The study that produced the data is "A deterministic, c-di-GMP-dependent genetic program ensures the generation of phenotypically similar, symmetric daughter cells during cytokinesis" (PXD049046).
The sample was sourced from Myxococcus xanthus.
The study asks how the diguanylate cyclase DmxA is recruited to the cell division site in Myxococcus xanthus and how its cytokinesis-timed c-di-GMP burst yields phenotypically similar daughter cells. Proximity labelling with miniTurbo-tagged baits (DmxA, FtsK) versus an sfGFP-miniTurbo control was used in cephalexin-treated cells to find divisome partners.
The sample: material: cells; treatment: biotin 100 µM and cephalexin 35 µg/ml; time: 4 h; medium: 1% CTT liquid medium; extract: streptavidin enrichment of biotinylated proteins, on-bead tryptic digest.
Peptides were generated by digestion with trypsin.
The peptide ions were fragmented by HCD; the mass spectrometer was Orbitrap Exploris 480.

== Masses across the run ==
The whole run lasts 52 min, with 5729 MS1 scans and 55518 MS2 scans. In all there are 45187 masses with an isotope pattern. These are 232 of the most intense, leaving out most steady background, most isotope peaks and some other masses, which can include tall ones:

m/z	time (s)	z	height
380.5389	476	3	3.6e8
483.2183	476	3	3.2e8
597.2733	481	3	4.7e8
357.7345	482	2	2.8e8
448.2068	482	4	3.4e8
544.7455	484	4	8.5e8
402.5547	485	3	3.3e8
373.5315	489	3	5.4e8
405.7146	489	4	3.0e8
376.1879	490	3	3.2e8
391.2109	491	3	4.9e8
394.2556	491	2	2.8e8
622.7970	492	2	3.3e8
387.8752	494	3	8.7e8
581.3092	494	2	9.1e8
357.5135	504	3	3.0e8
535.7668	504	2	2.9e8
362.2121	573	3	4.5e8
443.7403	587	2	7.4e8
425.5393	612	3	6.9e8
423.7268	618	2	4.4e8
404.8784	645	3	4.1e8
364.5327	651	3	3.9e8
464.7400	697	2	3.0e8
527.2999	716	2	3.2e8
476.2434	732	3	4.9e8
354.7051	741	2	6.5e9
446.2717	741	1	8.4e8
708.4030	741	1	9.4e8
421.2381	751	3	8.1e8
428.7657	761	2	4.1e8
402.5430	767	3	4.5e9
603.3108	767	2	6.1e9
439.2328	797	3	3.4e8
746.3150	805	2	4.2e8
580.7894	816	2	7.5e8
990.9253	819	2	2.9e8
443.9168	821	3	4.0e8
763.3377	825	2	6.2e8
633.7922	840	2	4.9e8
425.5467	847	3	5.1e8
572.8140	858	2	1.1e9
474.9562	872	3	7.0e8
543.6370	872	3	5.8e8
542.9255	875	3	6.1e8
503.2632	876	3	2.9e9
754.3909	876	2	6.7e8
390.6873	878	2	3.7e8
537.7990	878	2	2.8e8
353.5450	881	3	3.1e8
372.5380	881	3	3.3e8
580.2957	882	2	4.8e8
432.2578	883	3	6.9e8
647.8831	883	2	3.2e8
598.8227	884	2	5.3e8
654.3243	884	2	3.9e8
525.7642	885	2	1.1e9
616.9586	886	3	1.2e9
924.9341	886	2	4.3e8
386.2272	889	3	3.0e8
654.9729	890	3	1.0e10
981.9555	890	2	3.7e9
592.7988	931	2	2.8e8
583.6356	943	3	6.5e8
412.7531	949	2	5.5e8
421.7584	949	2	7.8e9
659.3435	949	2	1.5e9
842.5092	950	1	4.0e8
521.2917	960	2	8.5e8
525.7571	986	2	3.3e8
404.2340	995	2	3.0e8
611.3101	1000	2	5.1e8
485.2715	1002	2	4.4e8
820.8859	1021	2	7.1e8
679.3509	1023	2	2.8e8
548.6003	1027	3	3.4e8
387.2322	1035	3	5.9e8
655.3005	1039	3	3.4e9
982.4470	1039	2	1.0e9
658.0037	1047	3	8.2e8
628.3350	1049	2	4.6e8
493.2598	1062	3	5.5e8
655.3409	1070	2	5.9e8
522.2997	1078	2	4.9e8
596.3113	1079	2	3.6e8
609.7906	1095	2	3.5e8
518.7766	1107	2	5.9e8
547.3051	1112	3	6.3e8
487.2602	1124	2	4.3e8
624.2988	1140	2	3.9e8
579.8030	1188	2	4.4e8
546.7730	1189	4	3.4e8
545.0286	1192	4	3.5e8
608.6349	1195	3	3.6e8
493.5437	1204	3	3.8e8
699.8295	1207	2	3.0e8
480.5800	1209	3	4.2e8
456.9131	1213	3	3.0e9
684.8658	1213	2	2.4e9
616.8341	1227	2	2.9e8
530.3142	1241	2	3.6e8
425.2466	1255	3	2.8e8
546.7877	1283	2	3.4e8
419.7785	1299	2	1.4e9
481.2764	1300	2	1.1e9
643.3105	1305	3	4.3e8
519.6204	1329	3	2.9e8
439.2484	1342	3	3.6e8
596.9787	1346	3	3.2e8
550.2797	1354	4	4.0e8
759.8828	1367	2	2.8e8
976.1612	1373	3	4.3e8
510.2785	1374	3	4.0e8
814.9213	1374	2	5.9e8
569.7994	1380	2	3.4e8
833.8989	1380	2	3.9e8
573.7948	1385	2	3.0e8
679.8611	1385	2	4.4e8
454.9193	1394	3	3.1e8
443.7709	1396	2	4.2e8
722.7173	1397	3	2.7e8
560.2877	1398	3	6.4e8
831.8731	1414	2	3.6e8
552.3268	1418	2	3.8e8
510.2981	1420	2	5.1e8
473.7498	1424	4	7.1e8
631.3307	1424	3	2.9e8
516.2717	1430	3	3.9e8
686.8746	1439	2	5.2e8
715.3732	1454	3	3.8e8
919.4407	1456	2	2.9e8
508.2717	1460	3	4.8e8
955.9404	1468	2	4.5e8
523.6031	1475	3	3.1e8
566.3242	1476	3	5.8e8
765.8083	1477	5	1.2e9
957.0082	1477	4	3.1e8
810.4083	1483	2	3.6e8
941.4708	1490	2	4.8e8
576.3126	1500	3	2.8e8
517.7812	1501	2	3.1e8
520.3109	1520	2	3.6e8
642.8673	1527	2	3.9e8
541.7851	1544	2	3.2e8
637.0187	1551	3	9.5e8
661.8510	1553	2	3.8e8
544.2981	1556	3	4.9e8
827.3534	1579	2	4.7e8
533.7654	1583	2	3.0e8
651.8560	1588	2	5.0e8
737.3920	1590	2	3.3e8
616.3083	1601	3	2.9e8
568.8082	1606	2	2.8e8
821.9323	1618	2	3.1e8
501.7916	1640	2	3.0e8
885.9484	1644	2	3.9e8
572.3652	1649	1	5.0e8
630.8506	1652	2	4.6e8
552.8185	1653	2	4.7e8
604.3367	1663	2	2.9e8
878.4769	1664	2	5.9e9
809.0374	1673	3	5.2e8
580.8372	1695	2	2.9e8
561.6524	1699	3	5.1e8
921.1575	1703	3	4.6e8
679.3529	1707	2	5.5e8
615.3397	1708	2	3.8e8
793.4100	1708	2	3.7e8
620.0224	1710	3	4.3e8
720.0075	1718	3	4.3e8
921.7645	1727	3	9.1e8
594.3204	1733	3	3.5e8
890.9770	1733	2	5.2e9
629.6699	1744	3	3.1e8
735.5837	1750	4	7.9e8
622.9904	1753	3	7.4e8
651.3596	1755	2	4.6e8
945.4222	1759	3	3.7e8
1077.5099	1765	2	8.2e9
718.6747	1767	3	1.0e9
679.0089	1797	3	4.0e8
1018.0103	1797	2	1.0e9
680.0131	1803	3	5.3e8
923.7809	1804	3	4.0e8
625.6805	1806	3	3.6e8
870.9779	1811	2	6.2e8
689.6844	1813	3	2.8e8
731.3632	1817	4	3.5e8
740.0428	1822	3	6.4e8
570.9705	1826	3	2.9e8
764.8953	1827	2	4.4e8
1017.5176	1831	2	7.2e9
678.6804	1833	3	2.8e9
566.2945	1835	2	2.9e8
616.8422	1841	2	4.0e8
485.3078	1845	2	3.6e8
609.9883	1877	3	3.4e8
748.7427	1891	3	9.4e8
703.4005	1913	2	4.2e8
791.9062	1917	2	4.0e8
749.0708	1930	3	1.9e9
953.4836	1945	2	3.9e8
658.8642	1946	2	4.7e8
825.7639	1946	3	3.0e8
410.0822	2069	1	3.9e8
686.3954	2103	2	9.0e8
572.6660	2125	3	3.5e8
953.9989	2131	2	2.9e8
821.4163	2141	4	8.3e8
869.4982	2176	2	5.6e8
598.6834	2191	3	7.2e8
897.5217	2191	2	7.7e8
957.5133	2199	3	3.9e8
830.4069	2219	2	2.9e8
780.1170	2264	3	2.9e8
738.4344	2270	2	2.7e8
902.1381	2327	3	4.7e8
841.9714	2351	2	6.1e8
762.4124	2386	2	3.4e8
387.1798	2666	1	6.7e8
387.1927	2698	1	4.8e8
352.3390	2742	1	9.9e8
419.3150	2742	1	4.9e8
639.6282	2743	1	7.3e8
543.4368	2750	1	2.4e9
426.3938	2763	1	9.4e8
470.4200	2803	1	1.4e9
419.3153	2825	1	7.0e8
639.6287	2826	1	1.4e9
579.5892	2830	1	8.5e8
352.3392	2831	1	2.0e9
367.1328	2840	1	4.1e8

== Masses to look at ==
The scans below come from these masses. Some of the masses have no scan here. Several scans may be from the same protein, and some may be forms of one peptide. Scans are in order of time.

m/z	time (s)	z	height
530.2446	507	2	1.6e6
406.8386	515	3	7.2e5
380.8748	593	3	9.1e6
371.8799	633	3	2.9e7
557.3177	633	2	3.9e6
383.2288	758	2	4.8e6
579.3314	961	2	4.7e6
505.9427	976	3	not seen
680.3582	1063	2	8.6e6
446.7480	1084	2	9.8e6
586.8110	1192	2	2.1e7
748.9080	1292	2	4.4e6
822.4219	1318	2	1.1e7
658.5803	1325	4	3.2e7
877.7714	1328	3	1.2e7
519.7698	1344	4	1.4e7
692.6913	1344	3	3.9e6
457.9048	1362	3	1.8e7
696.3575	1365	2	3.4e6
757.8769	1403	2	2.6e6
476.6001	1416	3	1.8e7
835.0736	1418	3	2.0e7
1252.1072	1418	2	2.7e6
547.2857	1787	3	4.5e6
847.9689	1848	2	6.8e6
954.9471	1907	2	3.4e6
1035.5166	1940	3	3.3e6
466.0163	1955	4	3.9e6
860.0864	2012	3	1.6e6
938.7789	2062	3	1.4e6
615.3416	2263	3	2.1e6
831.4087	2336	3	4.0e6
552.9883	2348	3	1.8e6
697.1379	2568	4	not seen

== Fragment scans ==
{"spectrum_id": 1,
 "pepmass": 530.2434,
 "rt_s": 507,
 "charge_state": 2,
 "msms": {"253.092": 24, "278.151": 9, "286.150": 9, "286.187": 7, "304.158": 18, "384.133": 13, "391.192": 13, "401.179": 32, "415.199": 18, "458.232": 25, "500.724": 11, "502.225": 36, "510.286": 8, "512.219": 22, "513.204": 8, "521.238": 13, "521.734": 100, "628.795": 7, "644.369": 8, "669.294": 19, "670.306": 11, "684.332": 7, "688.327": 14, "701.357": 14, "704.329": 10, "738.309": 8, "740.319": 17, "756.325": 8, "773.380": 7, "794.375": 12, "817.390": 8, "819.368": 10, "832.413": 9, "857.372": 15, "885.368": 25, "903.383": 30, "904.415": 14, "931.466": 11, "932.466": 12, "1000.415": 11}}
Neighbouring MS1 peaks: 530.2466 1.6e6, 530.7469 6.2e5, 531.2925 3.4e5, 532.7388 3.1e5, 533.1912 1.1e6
Rank 1: RYGYESER [highly likely]
Source protein: DNTP triphosphohydrolase (dgt, A0A7Y4IKY7)
Fragment matches: 286.150 [y2-H2O] | 304.158 [y2] | 391.192 [y3] | 502.225 [y4-H2O] | 521.238 [parent-H2O++] | 521.734 [parent-NH3++] | 669.294 [b5] | 738.309 [b6-H2O] | 740.319 [y6] | 756.325 [b6] | 857.372 [a7] | 885.368 [b7] | 903.383 [y7]

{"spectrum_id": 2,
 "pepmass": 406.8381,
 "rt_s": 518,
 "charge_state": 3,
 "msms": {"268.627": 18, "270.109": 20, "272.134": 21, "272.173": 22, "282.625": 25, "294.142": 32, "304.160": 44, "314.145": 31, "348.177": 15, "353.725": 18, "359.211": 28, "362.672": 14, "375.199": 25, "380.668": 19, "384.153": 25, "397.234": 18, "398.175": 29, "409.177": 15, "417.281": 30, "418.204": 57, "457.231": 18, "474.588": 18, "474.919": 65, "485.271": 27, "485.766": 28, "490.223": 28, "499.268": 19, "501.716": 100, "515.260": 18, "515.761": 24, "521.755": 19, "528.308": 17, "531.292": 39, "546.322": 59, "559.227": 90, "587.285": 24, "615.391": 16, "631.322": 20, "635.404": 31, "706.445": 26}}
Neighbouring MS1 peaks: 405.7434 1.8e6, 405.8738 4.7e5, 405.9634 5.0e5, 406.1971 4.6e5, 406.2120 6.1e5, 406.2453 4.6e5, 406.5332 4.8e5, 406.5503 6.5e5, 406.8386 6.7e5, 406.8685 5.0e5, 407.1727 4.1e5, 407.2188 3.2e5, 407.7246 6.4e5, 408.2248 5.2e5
Rank 1: TDYDRDYDR [about even]
Source protein: DNTP triphosphohydrolase (dgt, A0A7Y4IKY7), if the peptide is right
Fragment matches: 272.134 [y2-H2O] | 362.672 [y5++] | 501.716 [y7++] | 559.227 [y8++]
Probable co-eluting peptide: KVMGGGTPDEAR (3+, m/z 406.54): 359.211 [b3] | 375.199 [y3] | 490.223 [y4] | 631.322 [b7]

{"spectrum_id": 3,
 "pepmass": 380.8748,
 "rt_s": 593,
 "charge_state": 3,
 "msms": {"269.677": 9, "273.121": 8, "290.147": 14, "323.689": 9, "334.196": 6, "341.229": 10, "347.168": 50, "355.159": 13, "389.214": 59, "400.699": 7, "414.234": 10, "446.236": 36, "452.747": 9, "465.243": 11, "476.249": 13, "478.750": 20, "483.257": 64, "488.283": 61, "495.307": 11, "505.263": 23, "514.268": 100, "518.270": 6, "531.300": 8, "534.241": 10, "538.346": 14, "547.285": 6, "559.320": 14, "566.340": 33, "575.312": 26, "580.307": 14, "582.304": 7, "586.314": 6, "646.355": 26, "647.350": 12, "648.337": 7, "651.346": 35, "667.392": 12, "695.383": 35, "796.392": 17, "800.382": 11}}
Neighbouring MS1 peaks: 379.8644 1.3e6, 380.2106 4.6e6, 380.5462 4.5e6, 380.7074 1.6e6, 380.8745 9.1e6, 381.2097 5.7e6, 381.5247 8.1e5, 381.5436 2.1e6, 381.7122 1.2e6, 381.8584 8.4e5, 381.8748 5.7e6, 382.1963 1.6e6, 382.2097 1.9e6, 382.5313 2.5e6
Rank 1: LARPGAEVDGR [almost certain]
Source protein: DNTP triphosphohydrolase (dgt, A0A7Y4IKY7)
Fragment matches: 341.229 [b3] | 347.168 [y3] | 355.159 [int. PGAE] | 389.214 [b8-NH3++] | 400.699 [y8++] | 446.236 [y4] | 478.750 [y9++] | 495.307 [b5] | 505.263 [y10-H2O++] | 514.268 [y10++] | 538.346 [a6] | 566.340 [b6] | 667.392 [a7] | 695.383 [b7] | 800.382 [y8]
Probable co-eluting peptide: KPAADPAVVDR (3+, m/z 380.21): 290.147 [y2] | 483.257 [b5] | 488.283 [y4] | 559.320 [y5] | 580.307 [b6] | 651.346 [b7]

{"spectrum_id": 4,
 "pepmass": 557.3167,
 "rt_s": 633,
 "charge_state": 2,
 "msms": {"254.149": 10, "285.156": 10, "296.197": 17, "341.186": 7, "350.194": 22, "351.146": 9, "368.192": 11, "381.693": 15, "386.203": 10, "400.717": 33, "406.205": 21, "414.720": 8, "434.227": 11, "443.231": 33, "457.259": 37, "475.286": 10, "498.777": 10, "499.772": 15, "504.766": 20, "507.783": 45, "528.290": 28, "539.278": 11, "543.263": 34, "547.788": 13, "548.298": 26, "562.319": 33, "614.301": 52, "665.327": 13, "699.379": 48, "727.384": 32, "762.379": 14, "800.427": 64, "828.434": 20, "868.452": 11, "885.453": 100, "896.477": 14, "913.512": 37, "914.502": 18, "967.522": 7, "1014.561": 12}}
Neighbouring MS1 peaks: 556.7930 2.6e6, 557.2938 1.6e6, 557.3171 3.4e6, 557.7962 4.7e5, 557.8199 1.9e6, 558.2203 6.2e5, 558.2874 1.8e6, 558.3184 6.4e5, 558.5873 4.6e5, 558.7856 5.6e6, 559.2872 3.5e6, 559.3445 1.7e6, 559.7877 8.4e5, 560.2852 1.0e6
Rank 1: VTITHSSGLAK [almost certain]
Source protein: Chaperone protein DnaK (dnaK, Q1D7I0)
Fragment matches: 296.197 [b3-H2O] | 341.186 [y7-H2O++] | 350.194 [y7++] | 400.717 [y8++] | 457.259 [y9++] | 475.286 [y5] | 498.777 [y10-H2O++] | 507.783 [y10++] | 562.319 [y6] | 699.379 [y7] | 800.427 [y8] | 896.477 [b9] | 913.512 [y9] | 967.522 [b10] | 1014.561 [y10]
Probable co-eluting peptide: NLGTIAHSGSR (2+, m/z 556.79): 285.156 [b3] | 386.203 [b4] | 406.205 [y4] | 543.263 [y5] | 614.301 [y6] | 727.384 [y7] | 828.434 [y8] | 885.453 [y9]

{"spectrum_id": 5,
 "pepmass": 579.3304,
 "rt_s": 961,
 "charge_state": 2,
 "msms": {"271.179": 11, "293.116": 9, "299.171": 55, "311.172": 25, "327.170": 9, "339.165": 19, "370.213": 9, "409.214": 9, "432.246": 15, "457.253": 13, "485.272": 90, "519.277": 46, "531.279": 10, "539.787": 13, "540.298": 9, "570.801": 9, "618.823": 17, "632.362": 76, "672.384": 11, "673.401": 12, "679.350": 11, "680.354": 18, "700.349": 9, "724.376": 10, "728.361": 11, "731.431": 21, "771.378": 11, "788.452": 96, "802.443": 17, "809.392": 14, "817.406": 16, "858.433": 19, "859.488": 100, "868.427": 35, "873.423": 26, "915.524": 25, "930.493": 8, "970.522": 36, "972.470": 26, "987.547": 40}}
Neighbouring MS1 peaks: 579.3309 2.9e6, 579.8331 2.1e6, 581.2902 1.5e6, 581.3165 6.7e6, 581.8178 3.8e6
Rank 1: AVQAGVLSGEVK [almost certain]
Source protein: Chaperone protein DnaK (dnaK, Q1D7I0)
Fragment matches: 271.179 [a3] | 299.171 [b3] | 370.213 [b4] | 432.246 [y4] | 485.272 [y10-H2O++] | 519.277 [y5] | 632.362 [y6] | 731.431 [y7] | 788.452 [y8] | 859.488 [y9] | 970.522 [y10-NH3] | 987.547 [y10]

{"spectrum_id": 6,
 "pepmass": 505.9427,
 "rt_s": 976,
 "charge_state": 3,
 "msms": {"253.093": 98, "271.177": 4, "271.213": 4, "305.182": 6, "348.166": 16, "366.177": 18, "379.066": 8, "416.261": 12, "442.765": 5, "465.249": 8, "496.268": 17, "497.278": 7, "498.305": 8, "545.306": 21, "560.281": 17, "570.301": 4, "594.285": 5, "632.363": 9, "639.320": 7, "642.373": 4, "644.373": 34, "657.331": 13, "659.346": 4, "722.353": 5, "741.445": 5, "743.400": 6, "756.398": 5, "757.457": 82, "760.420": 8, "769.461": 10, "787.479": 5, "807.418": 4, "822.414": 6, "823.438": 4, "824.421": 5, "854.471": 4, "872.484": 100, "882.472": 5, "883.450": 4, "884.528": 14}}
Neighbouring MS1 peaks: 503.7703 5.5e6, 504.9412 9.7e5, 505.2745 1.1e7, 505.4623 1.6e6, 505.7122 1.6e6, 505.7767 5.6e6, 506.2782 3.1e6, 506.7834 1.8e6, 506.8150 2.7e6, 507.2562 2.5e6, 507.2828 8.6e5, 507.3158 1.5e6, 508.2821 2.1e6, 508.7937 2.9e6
Rank 1: RVQEGSVQDLVSAK [highly likely]
Source protein: PilH (pilH, O30385)
Fragment matches: 305.182 [y3] | 465.249 [y9-NH3++] | 570.301 [b5] | 632.363 [y6] | 639.320 [b6-H2O] | 657.331 [b6] | 743.400 [y7-NH3] | 756.398 [b7] | 760.420 [y7]
Probable co-eluting peptide: HDLVEQLR (2+, m/z 505.27): 253.093 [b2] | 366.177 [b3] | 416.261 [y3] | 545.306 [y4] | 594.285 [b5] | 644.373 [y5] | 722.353 [b6] | 757.457 [y6] | 872.484 [y7]

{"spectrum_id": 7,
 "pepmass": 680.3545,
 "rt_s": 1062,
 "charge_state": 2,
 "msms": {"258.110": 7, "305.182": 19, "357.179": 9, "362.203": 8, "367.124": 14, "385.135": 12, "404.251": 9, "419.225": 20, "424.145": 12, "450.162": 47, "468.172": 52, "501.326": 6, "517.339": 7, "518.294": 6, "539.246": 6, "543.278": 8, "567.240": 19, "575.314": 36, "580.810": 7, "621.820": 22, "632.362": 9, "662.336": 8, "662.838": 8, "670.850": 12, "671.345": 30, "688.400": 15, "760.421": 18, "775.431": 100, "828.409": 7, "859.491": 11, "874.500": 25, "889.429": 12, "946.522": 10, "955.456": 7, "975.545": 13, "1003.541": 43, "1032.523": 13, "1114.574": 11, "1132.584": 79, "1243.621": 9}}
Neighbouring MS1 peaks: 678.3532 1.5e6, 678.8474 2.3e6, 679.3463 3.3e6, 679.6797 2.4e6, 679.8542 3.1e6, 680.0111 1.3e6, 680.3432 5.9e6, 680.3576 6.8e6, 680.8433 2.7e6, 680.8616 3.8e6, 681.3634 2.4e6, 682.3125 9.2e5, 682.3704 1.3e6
Relative to scan 6, the neutral mass is about 156.11 Da lighter. The peaks in common include scan 6's y3, y6 and y7.
Rank 1: VQEGSVQDLVSAK [highly likely]
Source protein: PilH (pilH, O30385)
Fragment matches: 305.182 [y3] | 357.179 [b3] | 404.251 [y4] | 517.339 [y5] | 621.820 [y12-H2O++] | 632.362 [y6] | 760.421 [y7] | 859.491 [y8] | 946.522 [y9] | 1003.541 [y10] | 1114.574 [y11-H2O] | 1132.584 [y11] | 1243.621 [y12-NH3]

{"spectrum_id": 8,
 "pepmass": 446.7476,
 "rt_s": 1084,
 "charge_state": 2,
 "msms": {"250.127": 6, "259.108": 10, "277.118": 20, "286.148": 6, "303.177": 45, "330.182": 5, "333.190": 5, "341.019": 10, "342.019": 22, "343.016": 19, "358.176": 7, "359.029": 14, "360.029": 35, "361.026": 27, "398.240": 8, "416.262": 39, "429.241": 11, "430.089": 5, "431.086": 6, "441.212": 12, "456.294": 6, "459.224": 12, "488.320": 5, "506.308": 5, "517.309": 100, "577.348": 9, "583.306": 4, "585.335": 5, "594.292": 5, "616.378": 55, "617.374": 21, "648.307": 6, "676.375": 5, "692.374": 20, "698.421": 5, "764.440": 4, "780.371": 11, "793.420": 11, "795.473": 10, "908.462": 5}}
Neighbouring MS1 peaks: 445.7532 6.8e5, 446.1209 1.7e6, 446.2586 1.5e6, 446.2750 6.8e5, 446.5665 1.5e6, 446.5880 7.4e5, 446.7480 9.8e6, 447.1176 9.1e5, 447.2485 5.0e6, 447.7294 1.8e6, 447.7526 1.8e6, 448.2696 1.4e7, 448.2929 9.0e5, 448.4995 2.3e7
Rank 1: EFVTLAGR [almost certain]
Source protein: PilH (pilH, O30385)
Fragment matches: 259.108 [b2-H2O] | 277.118 [b2] | 286.148 [y3-NH3] | 303.177 [y3] | 358.176 [b3-H2O] | 416.262 [y4] | 459.224 [b4-H2O] | 517.309 [y5] | 616.378 [y6]

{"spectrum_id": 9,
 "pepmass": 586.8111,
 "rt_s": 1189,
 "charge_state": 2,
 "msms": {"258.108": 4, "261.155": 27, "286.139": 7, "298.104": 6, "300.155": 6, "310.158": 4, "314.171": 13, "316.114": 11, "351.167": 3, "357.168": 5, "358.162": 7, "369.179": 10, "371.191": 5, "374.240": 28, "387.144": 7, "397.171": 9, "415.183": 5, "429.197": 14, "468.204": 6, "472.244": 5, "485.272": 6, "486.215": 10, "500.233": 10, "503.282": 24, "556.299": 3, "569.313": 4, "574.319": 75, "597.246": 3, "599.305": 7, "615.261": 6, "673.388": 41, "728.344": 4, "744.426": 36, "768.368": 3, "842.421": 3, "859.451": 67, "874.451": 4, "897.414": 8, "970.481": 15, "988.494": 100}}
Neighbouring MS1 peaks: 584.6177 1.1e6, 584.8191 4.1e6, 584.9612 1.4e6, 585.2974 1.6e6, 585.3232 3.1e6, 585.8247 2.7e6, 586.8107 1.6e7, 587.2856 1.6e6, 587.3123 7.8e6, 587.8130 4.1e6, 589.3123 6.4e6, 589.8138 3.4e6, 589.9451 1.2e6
Rank 1: ALEDAVAELNK [about even] / ALEDAVAEINK [about even]
Source protein: Chaperone protein DnaK (dnaK, Q1D7I0)
Fragment matches (top candidate): 261.155 [y2] | 286.139 [int. DAV] | 298.104 [int. EDA-H2O] | 300.155 [int. VAE] | 314.171 [b3] | 316.114 [int. EDA] | 358.162 [int. LED] | 371.191 [int. AVAE] | 374.240 [y3] | 415.183 [int. EDAV] | 429.197 [b4] | 485.272 [y4-H2O] | 500.233 [b5] | 503.282 [y4] | 574.319 [y5] | 599.305 [b6] | 673.388 [y6] | 744.426 [y7] | 842.421 [y8-NH3] | 859.451 [y8] | 970.481 [y9-H2O] | 988.494 [y9]

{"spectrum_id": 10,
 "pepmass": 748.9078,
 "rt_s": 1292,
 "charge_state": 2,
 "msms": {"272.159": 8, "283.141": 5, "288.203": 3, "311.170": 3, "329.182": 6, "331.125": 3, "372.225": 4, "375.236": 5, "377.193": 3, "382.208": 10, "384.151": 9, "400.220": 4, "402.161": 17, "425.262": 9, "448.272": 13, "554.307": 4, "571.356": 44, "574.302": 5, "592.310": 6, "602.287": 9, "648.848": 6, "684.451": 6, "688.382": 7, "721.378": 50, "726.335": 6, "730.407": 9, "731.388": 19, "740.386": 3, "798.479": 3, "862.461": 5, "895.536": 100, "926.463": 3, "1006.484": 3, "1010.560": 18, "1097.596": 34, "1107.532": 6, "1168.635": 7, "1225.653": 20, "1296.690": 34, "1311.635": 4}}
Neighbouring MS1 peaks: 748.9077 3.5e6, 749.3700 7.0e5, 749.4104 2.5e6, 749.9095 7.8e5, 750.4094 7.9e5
Rank 1: TVAGASDPNLPVSIR [almost certain]
Source protein: PilH (pilH, O30385)
Fragment matches: 272.159 [b3] | 288.203 [y2] | 311.170 [b4-H2O] | 329.182 [b4] | 331.125 [int. GASD] | 372.225 [a5] | 375.236 [y3] | 382.208 [b5-H2O] | 400.220 [b5] | 448.272 [y8++] | 571.356 [y5] | 648.848 [y13++] | 798.479 [y7] | 895.536 [y8] | 926.463 [b10] | 1006.484 [b11-NH3] | 1010.560 [y9] | 1097.596 [y10] | 1168.635 [y11] | 1225.653 [y12] | 1296.690 [y13]

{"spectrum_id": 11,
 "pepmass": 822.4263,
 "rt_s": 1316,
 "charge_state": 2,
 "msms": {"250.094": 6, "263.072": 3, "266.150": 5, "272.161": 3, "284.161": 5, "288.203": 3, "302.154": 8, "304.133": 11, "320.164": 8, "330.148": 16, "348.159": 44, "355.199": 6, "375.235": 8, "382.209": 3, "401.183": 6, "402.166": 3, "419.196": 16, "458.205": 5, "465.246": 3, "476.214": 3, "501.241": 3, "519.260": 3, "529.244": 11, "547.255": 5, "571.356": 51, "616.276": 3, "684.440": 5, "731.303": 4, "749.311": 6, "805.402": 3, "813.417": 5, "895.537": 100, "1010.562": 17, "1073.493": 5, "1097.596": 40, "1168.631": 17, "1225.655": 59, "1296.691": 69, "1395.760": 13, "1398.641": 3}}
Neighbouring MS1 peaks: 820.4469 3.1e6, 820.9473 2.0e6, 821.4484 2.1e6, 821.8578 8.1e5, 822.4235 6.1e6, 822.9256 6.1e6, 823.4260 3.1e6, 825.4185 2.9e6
Compared with scan 10, the neutral mass is about 147.04 Da heavier. Recurring here: that scan's y3, y5, y8, y9, y10, y11, y12 and y13. Moved by the same mass: that scan's b3 to 419.196 (b4 here), b4 to 476.214 (b5 here), b5 to 547.255 (b6 here), b10 to 1073.493 (b11 here).
Rank 1: M(ox)TVAGASDPNLPVSIR [almost certain]
Source protein: PilH (pilH, O30385)
Fragment matches: 272.161 [int. TVA] | 284.161 [b3-CH4SO] | 288.203 [y2] | 320.164 [a3] | 330.148 [b3-H2O] | 348.159 [b3] | 355.199 [b4-CH4SO] | 375.235 [y3] | 401.183 [b4-H2O] | 419.196 [b4] | 458.205 [b5-H2O] | 476.214 [b5] | 519.260 [a6] | 529.244 [b6-H2O] | 547.255 [b6] | 571.356 [y5] | 616.276 [b7-H2O] | 684.440 [y6] | 731.303 [b8-H2O] | 749.311 [b8] | 813.417 [parent-H2O++] | 895.537 [y8] | 1010.562 [y9] | 1073.493 [b11] | 1097.596 [y10] | 1168.631 [y11] | 1225.655 [y12] | 1296.691 [y13] | 1395.760 [y14]

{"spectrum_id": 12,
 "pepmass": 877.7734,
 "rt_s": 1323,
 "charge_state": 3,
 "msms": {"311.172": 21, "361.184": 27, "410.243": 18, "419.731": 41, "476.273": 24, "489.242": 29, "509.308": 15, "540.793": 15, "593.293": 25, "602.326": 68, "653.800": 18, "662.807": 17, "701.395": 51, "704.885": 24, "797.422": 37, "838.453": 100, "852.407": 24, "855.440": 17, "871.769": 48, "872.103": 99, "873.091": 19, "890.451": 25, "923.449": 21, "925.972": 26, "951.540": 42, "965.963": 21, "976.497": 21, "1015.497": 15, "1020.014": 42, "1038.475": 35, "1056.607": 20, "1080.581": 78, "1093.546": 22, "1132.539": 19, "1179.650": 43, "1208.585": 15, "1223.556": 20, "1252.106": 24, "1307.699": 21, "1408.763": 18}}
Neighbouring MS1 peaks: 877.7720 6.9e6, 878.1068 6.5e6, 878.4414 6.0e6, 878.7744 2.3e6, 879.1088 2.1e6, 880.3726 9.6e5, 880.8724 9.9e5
Rank 1: KSETFSTAADGQTQVEIHVLQGER [almost certain]
Source protein: Chaperone protein DnaK (dnaK, Q1D7I0)
Fragment matches: 361.184 [y3] | 419.731 [y7++] | 476.273 [y8++] | 489.242 [y4] | 540.793 [y9++] | 593.293 [b5] | 602.326 [y5] | 653.800 [b13-H2O++] | 662.807 [b13++] | 701.395 [y6] | 704.885 [y12++] | 797.422 [y14++] | 838.453 [y7] | 852.407 [b8] | 871.769 [parent-H2O+++] | 872.103 [parent-NH3+++] | 890.451 [y16++] | 923.449 [b9] | 925.972 [y17++] | 951.540 [y8] | 965.963 [b18++] | 976.497 [y18++] | 1015.497 [b19++] | 1020.014 [y19++] | 1038.475 [b10] | 1080.581 [y9] | 1093.546 [y20++] | 1179.650 [y10] | 1208.585 [y22++] | 1223.556 [b12] | 1252.106 [y23++] | 1307.699 [y11] | 1408.763 [y12]

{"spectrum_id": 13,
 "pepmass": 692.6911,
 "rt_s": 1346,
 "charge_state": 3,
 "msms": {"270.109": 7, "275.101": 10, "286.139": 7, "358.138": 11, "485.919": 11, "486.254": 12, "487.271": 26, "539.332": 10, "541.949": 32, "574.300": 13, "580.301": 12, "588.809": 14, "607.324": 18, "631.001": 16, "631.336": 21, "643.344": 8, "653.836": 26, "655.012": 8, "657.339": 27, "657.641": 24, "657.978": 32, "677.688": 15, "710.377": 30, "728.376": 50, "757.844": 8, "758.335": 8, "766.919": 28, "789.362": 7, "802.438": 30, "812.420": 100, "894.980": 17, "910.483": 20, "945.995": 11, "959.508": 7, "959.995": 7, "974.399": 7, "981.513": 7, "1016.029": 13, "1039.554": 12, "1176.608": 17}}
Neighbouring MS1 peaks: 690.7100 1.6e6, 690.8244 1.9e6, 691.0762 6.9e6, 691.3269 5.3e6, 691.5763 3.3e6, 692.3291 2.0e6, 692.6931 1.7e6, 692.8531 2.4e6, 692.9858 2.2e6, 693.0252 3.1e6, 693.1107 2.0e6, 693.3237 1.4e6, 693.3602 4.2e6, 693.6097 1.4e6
Rank 1: ASEGQALLFGEPPDRPHVR [highly likely]
Source protein: PilH (pilH, O30385)
Fragment matches: 270.109 [b3-H2O] | 487.271 [y8++] | 580.301 [y10++] | 653.836 [y11++] | 710.377 [y12++] | 766.919 [y13++] | 802.438 [y14++] | 894.980 [y16++] | 959.508 [y17++]

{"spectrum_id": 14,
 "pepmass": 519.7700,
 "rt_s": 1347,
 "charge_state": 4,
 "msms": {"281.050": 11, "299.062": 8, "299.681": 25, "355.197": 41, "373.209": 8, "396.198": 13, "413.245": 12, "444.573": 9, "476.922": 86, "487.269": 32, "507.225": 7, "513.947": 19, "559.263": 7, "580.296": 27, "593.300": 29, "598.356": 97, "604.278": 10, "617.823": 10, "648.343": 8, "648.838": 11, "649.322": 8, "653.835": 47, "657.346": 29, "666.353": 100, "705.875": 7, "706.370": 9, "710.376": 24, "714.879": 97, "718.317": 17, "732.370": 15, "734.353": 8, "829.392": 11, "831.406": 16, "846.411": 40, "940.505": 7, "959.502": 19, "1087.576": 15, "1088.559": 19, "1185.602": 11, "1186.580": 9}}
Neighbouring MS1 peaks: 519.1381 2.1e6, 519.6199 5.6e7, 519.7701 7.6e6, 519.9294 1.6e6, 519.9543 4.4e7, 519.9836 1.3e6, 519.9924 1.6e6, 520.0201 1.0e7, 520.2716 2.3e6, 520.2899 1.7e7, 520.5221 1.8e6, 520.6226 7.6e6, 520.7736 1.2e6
The same neutral mass as scan 13, at another charge and at about the same time. Recurring here: that scan's y8++, y10++, y11++, y12++ and y17++.
Rank 1: ASEGQALLFGEPPDRPHVR [highly likely]
Source protein: PilH (pilH, O30385)
Fragment matches: 487.269 [y8++] | 580.296 [y10++] | 653.835 [y11++] | 710.376 [y12++] | 959.502 [y17++]
Probable co-eluting peptide: KPPFFDNLPKEPK (3+, m/z 519.62): 373.209 [y3] | 598.356 [y5] | 732.370 [b6] | 846.411 [b7] | 940.505 [y8] | 1087.576 [y9]

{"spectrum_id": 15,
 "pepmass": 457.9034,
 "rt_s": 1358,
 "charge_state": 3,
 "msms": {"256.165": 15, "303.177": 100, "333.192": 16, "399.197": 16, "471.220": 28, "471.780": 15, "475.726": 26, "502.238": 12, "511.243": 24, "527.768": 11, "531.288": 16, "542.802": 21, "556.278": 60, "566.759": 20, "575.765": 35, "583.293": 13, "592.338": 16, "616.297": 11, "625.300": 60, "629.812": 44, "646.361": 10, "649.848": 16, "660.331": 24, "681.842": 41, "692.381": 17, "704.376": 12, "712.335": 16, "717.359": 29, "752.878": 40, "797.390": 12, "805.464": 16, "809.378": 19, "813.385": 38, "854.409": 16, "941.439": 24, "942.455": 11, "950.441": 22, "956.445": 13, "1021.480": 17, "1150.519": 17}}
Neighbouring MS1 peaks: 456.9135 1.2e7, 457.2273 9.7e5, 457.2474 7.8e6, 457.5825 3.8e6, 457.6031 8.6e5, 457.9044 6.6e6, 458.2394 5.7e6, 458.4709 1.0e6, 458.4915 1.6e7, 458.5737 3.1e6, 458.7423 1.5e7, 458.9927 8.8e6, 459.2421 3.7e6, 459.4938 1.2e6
Rank 1: IFGLSGHELDQR [almost certain]
Source protein: PilH (pilH, O30385)
Fragment matches: 303.177 [y2] | 399.197 [y6++] | 471.220 [y8++] | 527.768 [y9++] | 531.288 [y4] | 556.278 [y10++] | 629.812 [y11++] | 660.331 [y5] | 797.390 [y6] | 854.409 [y7] | 941.439 [y8]
Probable co-eluting peptide: AVGVAALVEAHTEAHAER (4+, m/z 458.49): 583.293 [y5] | 712.335 [y6] | 813.385 [y7] | 950.441 [y8] | 1021.480 [y9] | 1150.519 [y10]

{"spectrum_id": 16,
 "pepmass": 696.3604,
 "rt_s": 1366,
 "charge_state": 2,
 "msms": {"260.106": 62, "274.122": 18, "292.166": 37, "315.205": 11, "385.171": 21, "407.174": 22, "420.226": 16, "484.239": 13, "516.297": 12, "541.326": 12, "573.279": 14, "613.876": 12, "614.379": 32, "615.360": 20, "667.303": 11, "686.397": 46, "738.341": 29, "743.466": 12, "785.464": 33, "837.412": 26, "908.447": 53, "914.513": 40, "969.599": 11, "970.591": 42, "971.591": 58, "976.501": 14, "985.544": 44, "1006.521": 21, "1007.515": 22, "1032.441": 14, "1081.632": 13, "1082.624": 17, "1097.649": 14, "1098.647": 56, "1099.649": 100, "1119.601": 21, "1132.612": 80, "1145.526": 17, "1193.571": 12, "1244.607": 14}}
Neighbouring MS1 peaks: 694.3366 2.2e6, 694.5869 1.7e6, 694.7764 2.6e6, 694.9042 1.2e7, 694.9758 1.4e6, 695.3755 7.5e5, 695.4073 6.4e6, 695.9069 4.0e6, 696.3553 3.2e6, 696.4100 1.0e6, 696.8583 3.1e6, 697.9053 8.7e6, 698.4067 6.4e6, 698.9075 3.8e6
Rank 1: MQFAEVAVQNVR [almost certain]
Source protein: Chromosome segregation protein SMC (MXAN_3550, Q1D6I0)
Fragment matches: 260.106 [b2] | 407.174 [b3] | 615.360 [y5] | 686.397 [y6] | 785.464 [y7] | 914.513 [y8] | 985.544 [y9] | 1132.612 [y10]
Probable co-eluting peptide: TPDAVAVAFESER (2+, m/z 696.34): 385.171 [b4] | 484.239 [b5] | 667.303 [y5] | 738.341 [y6] | 837.412 [y7] | 908.447 [y8] | 1007.515 [y9]

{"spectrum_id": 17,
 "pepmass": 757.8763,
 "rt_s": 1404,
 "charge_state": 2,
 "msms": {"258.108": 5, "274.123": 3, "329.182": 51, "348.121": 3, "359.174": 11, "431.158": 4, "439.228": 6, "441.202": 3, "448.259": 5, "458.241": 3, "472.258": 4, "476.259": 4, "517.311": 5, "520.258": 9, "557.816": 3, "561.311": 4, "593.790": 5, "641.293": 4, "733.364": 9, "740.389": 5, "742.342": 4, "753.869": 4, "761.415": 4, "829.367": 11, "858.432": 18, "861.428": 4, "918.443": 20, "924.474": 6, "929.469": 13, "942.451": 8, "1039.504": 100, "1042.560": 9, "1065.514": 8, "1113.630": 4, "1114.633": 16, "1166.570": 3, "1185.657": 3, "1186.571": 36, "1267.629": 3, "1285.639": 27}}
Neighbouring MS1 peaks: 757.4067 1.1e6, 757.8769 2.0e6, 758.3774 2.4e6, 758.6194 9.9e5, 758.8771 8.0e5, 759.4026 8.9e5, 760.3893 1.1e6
Rank 1: TQVFPLSTSDYTR [almost certain]
Source protein: DNTP triphosphohydrolase (dgt, A0A7Y4IKY7)
Fragment matches: 329.182 [b3] | 439.228 [y3] | 458.241 [b4-H2O] | 472.258 [int. QVFP] | 520.258 [y9++] | 593.790 [y10++] | 641.293 [y5] | 742.342 [y6] | 829.367 [y7] | 942.451 [y8] | 1039.504 [y9] | 1186.571 [y10] | 1267.629 [y11-H2O] | 1285.639 [y11]

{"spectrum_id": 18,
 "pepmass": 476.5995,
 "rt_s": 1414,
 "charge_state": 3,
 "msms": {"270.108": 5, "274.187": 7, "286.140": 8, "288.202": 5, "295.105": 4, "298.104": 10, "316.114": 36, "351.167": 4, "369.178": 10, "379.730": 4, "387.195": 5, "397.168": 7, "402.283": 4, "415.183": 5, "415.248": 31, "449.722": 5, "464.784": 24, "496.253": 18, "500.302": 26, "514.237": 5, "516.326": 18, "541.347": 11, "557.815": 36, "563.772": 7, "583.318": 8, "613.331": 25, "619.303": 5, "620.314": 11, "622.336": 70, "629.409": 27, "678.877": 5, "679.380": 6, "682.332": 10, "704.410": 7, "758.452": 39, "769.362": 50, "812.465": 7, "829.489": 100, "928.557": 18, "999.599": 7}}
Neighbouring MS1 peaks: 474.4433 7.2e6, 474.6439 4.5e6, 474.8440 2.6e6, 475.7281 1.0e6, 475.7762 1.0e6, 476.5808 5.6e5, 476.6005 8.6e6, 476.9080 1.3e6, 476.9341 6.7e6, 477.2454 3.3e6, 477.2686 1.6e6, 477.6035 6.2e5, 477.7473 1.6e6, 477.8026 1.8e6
Rank 1: ALEDAVAELNKVR [about even] / ALEDAVAEINKVR [about even]
Source protein: Chaperone protein DnaK (dnaK, Q1D7I0)
Fragment matches (top candidate): 274.187 [y2] | 286.140 [int. DAV] | 298.104 [int. EDA-H2O] | 316.114 [int. EDA] | 379.730 [y6++] | 402.283 [y3] | 415.183 [int. EDAV] | 415.248 [y7++] | 464.784 [y8++] | 500.302 [y9++] | 516.326 [y4] | 557.815 [y10++] | 613.331 [y11-H2O++] | 622.336 [y11++] | 629.409 [y5] | 678.877 [y12++] | 679.380 [y12++ M+1] | 758.452 [y6] | 812.465 [y7-NH3] | 829.489 [y7] | 928.557 [y8] | 999.599 [y9]

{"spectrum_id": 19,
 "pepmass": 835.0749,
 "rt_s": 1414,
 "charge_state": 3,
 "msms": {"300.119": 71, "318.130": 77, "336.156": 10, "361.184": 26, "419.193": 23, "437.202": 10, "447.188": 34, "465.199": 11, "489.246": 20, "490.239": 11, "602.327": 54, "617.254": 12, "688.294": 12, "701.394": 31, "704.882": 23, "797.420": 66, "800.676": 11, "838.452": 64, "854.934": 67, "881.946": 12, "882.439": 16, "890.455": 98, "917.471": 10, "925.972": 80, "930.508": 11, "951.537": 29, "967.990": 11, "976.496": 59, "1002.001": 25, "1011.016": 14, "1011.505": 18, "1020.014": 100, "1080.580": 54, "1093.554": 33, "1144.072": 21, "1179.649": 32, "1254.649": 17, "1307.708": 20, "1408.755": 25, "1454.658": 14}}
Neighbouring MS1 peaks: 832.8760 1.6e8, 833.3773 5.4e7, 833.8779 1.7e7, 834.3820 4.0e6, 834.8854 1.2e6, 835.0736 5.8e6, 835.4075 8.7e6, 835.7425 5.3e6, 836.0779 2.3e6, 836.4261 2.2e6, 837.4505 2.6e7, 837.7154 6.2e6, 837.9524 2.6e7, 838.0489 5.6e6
Compared with scan 12, this peptide measures about 128.10 Da lighter. Shared peaks include that scan's y12, y12++, y14++, y16++, y17++, y18++, y19++ and y20++. Shifted by that mass: scan 12's b5 to 465.199 (b4 here).
Rank 1: SETFSTAADGQTQVEIHVLQGER [almost certain]
Source protein: Chaperone protein DnaK (dnaK, Q1D7I0)
Fragment matches: 300.119 [b3-H2O] | 318.130 [b3] | 336.156 [int. TFS] | 361.184 [y3] | 437.202 [a4] | 447.188 [b4-H2O] | 465.199 [b4] | 489.246 [y4] | 602.327 [y5] | 701.394 [y6] | 704.882 [y12++] | 797.420 [y14++] | 838.452 [y7] | 854.934 [y15++] | 881.946 [y16-NH3++] | 890.455 [y16++] | 925.972 [y17++] | 951.537 [y8] | 967.990 [y18-NH3++] | 976.496 [y18++] | 1011.016 [y19-H2O++] | 1011.505 [y19-NH3++] | 1020.014 [y19++] | 1080.580 [y9] | 1093.554 [y20++] | 1144.072 [y21++] | 1179.649 [y10] | 1307.708 [y11] | 1408.755 [y12]

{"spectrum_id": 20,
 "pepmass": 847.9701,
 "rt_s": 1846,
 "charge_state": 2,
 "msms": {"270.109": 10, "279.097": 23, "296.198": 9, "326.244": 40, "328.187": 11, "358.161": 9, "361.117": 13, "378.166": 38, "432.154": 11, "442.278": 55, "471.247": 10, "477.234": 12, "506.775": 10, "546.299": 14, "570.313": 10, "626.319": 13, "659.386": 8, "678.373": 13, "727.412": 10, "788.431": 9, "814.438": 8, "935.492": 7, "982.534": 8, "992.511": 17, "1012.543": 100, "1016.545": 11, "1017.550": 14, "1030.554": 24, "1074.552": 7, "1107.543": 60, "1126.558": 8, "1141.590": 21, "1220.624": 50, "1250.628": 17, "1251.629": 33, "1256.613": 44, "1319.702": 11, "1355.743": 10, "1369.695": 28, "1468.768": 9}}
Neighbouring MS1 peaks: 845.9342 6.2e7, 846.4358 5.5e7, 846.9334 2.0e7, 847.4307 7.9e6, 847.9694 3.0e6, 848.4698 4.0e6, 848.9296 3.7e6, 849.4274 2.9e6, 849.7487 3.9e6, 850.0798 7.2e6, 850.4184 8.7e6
Rank 1: LLVLDEPTSGLDPLGR [almost certain]
Source protein: PilH (pilH, O30385)
Fragment matches: 326.244 [b3] | 328.187 [int. VLD] | 358.161 [int. LDE] | 442.278 [y4] | 506.775 [y10++] | 727.412 [y7] | 814.438 [y8] | 1012.543 [y10] | 1141.590 [y11] | 1256.613 [y12] | 1369.695 [y13] | 1468.768 [y14]

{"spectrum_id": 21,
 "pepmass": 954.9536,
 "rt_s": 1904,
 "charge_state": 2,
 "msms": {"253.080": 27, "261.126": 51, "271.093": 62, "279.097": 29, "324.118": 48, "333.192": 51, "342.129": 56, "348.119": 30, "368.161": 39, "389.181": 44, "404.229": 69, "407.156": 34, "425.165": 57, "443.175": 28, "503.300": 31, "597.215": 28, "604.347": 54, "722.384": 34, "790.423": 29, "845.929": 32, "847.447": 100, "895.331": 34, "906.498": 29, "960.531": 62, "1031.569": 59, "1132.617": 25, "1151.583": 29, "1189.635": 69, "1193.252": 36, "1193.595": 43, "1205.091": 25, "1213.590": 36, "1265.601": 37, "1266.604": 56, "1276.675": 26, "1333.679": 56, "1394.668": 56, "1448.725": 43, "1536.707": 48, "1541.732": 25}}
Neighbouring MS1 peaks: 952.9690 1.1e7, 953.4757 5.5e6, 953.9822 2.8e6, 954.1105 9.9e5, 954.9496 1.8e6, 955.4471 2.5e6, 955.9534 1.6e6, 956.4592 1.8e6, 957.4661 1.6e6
Rank 1: FGYFQDDEALALEAYR picked at isotope +1 [more likely than not]
Source protein: DNTP triphosphohydrolase (dgt, A0A7Y4IKY7), if the peptide is right
Fragment matches: 368.161 [b3] | 722.384 [y6] | 906.498 [y8] | 1265.601 [y11] | 1266.604 [y11 M+1]

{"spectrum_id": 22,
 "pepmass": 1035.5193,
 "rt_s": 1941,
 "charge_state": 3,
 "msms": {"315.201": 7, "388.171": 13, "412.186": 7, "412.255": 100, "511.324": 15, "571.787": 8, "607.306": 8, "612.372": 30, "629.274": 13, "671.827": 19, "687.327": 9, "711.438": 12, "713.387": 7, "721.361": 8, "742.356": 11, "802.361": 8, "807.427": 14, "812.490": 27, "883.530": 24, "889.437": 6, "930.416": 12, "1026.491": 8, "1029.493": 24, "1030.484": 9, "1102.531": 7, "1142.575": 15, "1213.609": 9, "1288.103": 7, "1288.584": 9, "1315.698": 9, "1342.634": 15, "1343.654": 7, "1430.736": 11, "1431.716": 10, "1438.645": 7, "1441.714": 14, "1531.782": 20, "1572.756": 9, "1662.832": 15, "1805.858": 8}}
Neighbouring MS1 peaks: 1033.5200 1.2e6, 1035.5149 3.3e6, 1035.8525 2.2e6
Rank 1: not identified

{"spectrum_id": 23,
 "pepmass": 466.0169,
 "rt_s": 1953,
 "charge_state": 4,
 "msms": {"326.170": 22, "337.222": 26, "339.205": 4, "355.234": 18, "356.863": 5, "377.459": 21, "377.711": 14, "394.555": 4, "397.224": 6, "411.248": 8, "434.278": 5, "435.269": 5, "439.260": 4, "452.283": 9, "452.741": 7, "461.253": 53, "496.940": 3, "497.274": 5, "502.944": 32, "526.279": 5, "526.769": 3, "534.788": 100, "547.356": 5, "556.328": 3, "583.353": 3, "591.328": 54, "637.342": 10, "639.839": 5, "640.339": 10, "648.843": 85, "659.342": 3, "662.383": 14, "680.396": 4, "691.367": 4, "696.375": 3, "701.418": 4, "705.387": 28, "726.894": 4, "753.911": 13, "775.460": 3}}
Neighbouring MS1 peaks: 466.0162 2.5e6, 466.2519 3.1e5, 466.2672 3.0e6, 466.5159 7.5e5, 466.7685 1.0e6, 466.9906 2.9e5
Rank 1: QLLPLDLFQRPEHVR [almost certain]
Source protein: DNTP triphosphohydrolase (dgt, A0A7Y4IKY7)
Fragment matches: 326.170 [int. PLD] | 337.222 [b3-H2O] | 355.234 [b3] | 356.863 [y8+++] | 377.459 [y12++++] | 377.711 [y12++++ M+1] | 394.555 [y9+++] | 397.224 [y6++] | 411.248 [y3] | 434.278 [b4-H2O] | 452.283 [b4] | 452.741 [y7-NH3++] | 461.253 [y7++] | 502.944 [y12+++] | 526.279 [y8-NH3++] | 534.788 [y8++] | 547.356 [b5-H2O] | 591.328 [y9++] | 637.342 [y5] | 639.839 [y10-H2O++] | 640.339 [y10-NH3++] | 648.843 [y10++] | 662.383 [b6-H2O] | 680.396 [b6] | 696.375 [y11-H2O++] | 705.387 [y11++] | 753.911 [y12++] | 775.460 [b7-H2O]

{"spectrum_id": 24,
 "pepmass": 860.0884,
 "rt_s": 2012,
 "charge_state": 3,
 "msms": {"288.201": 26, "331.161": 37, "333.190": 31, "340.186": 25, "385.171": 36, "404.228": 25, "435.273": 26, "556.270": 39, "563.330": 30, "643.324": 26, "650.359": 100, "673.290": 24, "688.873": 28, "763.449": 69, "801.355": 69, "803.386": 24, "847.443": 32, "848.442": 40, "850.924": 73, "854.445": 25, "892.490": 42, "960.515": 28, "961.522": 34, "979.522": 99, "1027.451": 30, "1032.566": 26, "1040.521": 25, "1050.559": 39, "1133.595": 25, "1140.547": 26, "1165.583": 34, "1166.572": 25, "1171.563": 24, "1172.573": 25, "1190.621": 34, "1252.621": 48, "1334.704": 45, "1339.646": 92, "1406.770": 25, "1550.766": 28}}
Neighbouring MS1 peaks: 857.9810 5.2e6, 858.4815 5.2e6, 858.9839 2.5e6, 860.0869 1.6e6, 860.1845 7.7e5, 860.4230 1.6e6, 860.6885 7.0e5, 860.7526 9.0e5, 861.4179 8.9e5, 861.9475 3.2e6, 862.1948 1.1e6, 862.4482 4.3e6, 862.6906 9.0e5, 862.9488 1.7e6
Rank 1: MNPTTQQPELVSSDASEISQFLR [almost certain]
Source protein: Chromosome segregation protein SMC (MXAN_3550, Q1D6I0)
Fragment matches: 288.201 [y2] | 331.161 [int. TTQ] | 340.186 [int. PEL] | 435.273 [y3] | 556.270 [int. PTTQQ] | 563.330 [y4] | 650.359 [y5] | 673.290 [b6] | 763.449 [y6] | 801.355 [b7] | 892.490 [y7] | 961.522 [y8-H2O] | 979.522 [y8] | 1027.451 [b9] | 1050.559 [y9] | 1140.547 [b10] | 1165.583 [y10] | 1252.621 [y11] | 1339.646 [y12]

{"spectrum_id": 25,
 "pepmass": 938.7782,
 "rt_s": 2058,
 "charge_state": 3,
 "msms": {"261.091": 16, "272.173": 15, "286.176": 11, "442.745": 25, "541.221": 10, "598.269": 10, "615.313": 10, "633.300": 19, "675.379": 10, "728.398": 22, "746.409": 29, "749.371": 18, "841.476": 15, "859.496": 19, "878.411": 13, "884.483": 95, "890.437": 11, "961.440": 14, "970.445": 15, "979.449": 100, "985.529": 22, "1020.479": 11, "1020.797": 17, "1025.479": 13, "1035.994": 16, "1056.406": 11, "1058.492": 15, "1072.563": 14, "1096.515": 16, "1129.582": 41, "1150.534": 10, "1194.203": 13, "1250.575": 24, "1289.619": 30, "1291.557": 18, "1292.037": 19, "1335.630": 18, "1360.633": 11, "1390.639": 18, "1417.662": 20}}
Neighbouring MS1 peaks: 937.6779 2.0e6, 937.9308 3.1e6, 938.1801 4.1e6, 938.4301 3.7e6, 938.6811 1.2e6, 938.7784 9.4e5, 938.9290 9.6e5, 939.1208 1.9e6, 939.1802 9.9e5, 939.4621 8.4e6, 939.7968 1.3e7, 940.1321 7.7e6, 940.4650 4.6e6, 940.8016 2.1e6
Rank 1: KSPFETVEQWQDLEAFEGNAQGFR picked at isotope +1 [about even]
Source protein: DNTP triphosphohydrolase (dgt, A0A7Y4IKY7), if the peptide is right
Fragment matches: 749.371 [y7] | 878.411 [y8] | 1025.479 [y9] | 1096.515 [y10]

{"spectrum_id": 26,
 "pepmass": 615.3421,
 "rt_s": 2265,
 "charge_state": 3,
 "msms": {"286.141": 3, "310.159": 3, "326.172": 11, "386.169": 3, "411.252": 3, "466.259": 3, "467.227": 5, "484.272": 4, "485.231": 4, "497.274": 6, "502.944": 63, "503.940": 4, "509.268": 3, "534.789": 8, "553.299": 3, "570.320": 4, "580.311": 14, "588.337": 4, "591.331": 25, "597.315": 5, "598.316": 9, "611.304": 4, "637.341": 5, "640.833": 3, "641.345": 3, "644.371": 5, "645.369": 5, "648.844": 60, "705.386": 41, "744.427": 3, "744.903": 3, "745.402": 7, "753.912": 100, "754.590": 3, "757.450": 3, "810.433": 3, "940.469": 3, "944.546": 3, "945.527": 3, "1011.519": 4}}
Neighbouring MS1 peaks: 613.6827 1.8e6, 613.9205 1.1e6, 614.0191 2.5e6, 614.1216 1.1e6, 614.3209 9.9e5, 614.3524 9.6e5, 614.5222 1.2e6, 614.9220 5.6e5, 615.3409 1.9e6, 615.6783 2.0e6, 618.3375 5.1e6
Against scan 23, the neutral mass is about 17.03 Da lighter. The peaks in common include that scan's y5, y8++, y9++, y10++, y11++, y12++ and y12+++.
Rank 1: (pyro)-QLLPLDLFQRPEHVR [almost certain]
Source protein: DNTP triphosphohydrolase (dgt, A0A7Y4IKY7)
Fragment matches: 326.172 [int. PLD] | 502.944 [y12+++] | 534.789 [y8++] | 591.331 [y9++] | 637.341 [y5] | 648.844 [y10++] | 705.386 [y11++] | 744.903 [y12-H2O++] | 745.402 [y12-NH3++] | 753.912 [y12++]

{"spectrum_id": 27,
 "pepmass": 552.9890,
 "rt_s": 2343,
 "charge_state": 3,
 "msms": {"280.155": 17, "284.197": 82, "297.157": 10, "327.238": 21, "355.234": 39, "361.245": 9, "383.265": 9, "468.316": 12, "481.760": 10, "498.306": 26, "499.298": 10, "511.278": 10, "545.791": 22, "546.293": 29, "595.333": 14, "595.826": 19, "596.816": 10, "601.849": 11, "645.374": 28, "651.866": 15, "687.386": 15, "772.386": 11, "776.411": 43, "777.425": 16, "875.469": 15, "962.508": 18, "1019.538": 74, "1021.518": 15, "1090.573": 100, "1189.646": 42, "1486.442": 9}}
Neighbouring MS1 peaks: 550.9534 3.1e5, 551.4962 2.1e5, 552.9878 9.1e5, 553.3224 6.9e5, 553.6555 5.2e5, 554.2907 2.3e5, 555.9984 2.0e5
Rank 1: LAVALVAGSVMFHLTK [almost certain]
Source protein: DUF1751 domain-containing protein (HNV28_09180, A0A7Y4IG25)
Fragment matches: 284.197 [b3] | 327.238 [a4] | 355.234 [b4] | 361.245 [y3] | 383.265 [int. VALV] | 468.316 [b5] | 481.760 [y8++] | 498.306 [y4] | 545.791 [y10++] | 546.293 [y10++ M+1] | 645.374 [y5] | 651.866 [y12++] | 687.386 [y13++] | 776.411 [y6] | 962.508 [y8] | 1019.538 [y9] | 1090.573 [y10] | 1189.646 [y11]

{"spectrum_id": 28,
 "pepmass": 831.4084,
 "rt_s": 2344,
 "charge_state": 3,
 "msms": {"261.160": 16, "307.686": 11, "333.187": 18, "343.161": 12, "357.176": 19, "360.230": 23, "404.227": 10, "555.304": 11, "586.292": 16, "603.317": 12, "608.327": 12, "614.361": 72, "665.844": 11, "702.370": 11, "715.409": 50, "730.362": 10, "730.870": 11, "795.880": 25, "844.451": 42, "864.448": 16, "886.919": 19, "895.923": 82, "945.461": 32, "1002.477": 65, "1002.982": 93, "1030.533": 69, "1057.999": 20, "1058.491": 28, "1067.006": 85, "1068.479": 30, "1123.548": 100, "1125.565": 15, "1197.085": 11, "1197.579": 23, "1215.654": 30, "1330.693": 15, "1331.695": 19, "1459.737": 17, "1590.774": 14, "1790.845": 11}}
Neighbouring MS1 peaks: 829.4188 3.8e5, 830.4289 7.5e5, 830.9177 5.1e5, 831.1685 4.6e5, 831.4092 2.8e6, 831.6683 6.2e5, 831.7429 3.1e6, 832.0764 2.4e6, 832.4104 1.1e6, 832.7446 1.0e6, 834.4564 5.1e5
Rank 1: VFLENVEAMEDGKWETPLASAR [almost certain]
Source protein: DNTP triphosphohydrolase (dgt, A0A7Y4IKY7)
Fragment matches: 261.160 [int. FL] | 307.686 [y6++] | 333.187 [y3] | 343.161 [int. ENV] | 357.176 [int. LEN] | 360.230 [b3] | 404.227 [y4] | 586.292 [b5-NH3] | 603.317 [b5] | 608.327 [y11++] | 614.361 [y6] | 665.844 [y12++] | 702.370 [b6] | 715.409 [y7] | 730.362 [y13++] | 730.870 [y13++ M+1] | 795.880 [y14++] | 844.451 [y8] | 886.919 [y16-H2O++] | 895.923 [y16++] | 945.461 [y17++] | 1002.477 [y18++] | 1002.982 [y18++ M+1] | 1030.533 [y9] | 1057.999 [y19-H2O++] | 1058.491 [y19-NH3++] | 1067.006 [y19++] | 1123.548 [y20++] | 1197.085 [y21++] | 1197.579 [y21++ M+1] | 1215.654 [y11] | 1330.693 [y12] | 1331.695 [y12 M+1] | 1459.737 [y13] | 1590.774 [y14] | 1790.845 [y16]

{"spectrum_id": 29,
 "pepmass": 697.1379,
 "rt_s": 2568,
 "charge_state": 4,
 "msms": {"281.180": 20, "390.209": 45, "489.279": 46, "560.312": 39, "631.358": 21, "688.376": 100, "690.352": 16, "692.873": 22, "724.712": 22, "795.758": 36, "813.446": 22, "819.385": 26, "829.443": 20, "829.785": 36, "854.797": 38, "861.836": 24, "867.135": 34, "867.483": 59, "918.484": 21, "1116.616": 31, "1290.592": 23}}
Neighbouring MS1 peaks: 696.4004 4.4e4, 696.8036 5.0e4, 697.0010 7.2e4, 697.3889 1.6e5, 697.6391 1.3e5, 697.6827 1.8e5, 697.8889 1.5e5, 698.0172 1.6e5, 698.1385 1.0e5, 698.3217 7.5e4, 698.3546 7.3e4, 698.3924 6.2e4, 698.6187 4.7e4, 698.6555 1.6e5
Rank 1: no confident match
Several fragments fit a peptide of similar m/z: GDFKEIEGLADDLGAAVGASR (3+, m/z 697.68): 390.209 [y4] | 489.279 [y5] | 560.312 [y6] | 688.376 [y8] | 819.385 [b7] | 1290.592 [b12]

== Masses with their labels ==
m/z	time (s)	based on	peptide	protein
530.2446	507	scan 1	RYGYESER	dgt
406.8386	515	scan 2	TDYDRDYDR (uncertain)	dgt, if the peptide is right
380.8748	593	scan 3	LARPGAEVDGR	dgt
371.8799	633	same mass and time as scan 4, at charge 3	VTITHSSGLAK	dnaK
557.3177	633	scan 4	VTITHSSGLAK	dnaK
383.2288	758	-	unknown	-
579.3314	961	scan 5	AVQAGVLSGEVK	dnaK
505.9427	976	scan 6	RVQEGSVQDLVSAK	pilH
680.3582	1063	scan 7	VQEGSVQDLVSAK	pilH
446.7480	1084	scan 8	EFVTLAGR	pilH
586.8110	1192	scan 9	ALEDAVAELNK (I or L uncertain)	dnaK
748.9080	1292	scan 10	TVAGASDPNLPVSIR	pilH
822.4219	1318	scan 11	M(ox)TVAGASDPNLPVSIR	pilH
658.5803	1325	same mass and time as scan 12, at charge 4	KSETFSTAADGQTQVEIHVLQGER	dnaK
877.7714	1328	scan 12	KSETFSTAADGQTQVEIHVLQGER	dnaK
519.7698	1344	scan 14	ASEGQALLFGEPPDRPHVR	pilH
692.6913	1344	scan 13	ASEGQALLFGEPPDRPHVR	pilH
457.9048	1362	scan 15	IFGLSGHELDQR	pilH
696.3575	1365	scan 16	MQFAEVAVQNVR	Chromosome segregation protein SMC (Q1D6I0)
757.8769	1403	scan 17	TQVFPLSTSDYTR	dgt
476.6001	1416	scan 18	ALEDAVAELNKVR (I or L uncertain)	dnaK
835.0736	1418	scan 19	SETFSTAADGQTQVEIHVLQGER	dnaK
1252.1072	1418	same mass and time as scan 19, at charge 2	SETFSTAADGQTQVEIHVLQGER	dnaK
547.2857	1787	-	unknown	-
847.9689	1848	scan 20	LLVLDEPTSGLDPLGR	pilH
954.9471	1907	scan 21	FGYFQDDEALALEAYR picked at isotope +1 (uncertain)	dgt, if the peptide is right
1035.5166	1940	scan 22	unknown	-
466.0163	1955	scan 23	QLLPLDLFQRPEHVR	dgt
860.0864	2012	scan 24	MNPTTQQPELVSSDASEISQFLR	Chromosome segregation protein SMC (Q1D6I0)
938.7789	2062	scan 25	KSPFETVEQWQDLEAFEGNAQGFR picked at isotope +1 (uncertain)	dgt, if the peptide is right
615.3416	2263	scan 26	(pyro)-QLLPLDLFQRPEHVR	dgt
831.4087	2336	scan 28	VFLENVEAMEDGKWETPLASAR	dgt
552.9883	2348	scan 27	LAVALVAGSVMFHLTK	DUF1751 domain-containing protein (A0A7Y4IG25)
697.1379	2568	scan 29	unknown	-

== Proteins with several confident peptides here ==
- Scans 1, 3, 17, 23, 26 and 28: 5 peptides of DNTP triphosphohydrolase (dgt, A0A7Y4IKY7). These scans cover residues 49-61, 131-141, 322-343, 359-366 and 403-417 of its 472 residues. Scans 2, 21 and 25 may belong here too.
- Scans 4, 5, 9, 12, 18 and 19: 6 peptides of Chaperone protein DnaK (dnaK, Q1D7I0). These scans cover residues 369-380, 415-438, 492-502 and 557-569 of its 636 residues.
- Scans 6, 7, 8, 10, 11, 13, 14, 15 and 20: 8 peptides of PilH (pilH, O30385). These scans cover residues 1-16, 71-89, 109-128, 169-184 and 226-239 of its 326 residues.
- Scans 16 and 24: 2 peptides of Chromosome segregation protein SMC (MXAN_3550, Q1D6I0). These scans cover residues 1-12 and 95-117 of its 633 residues.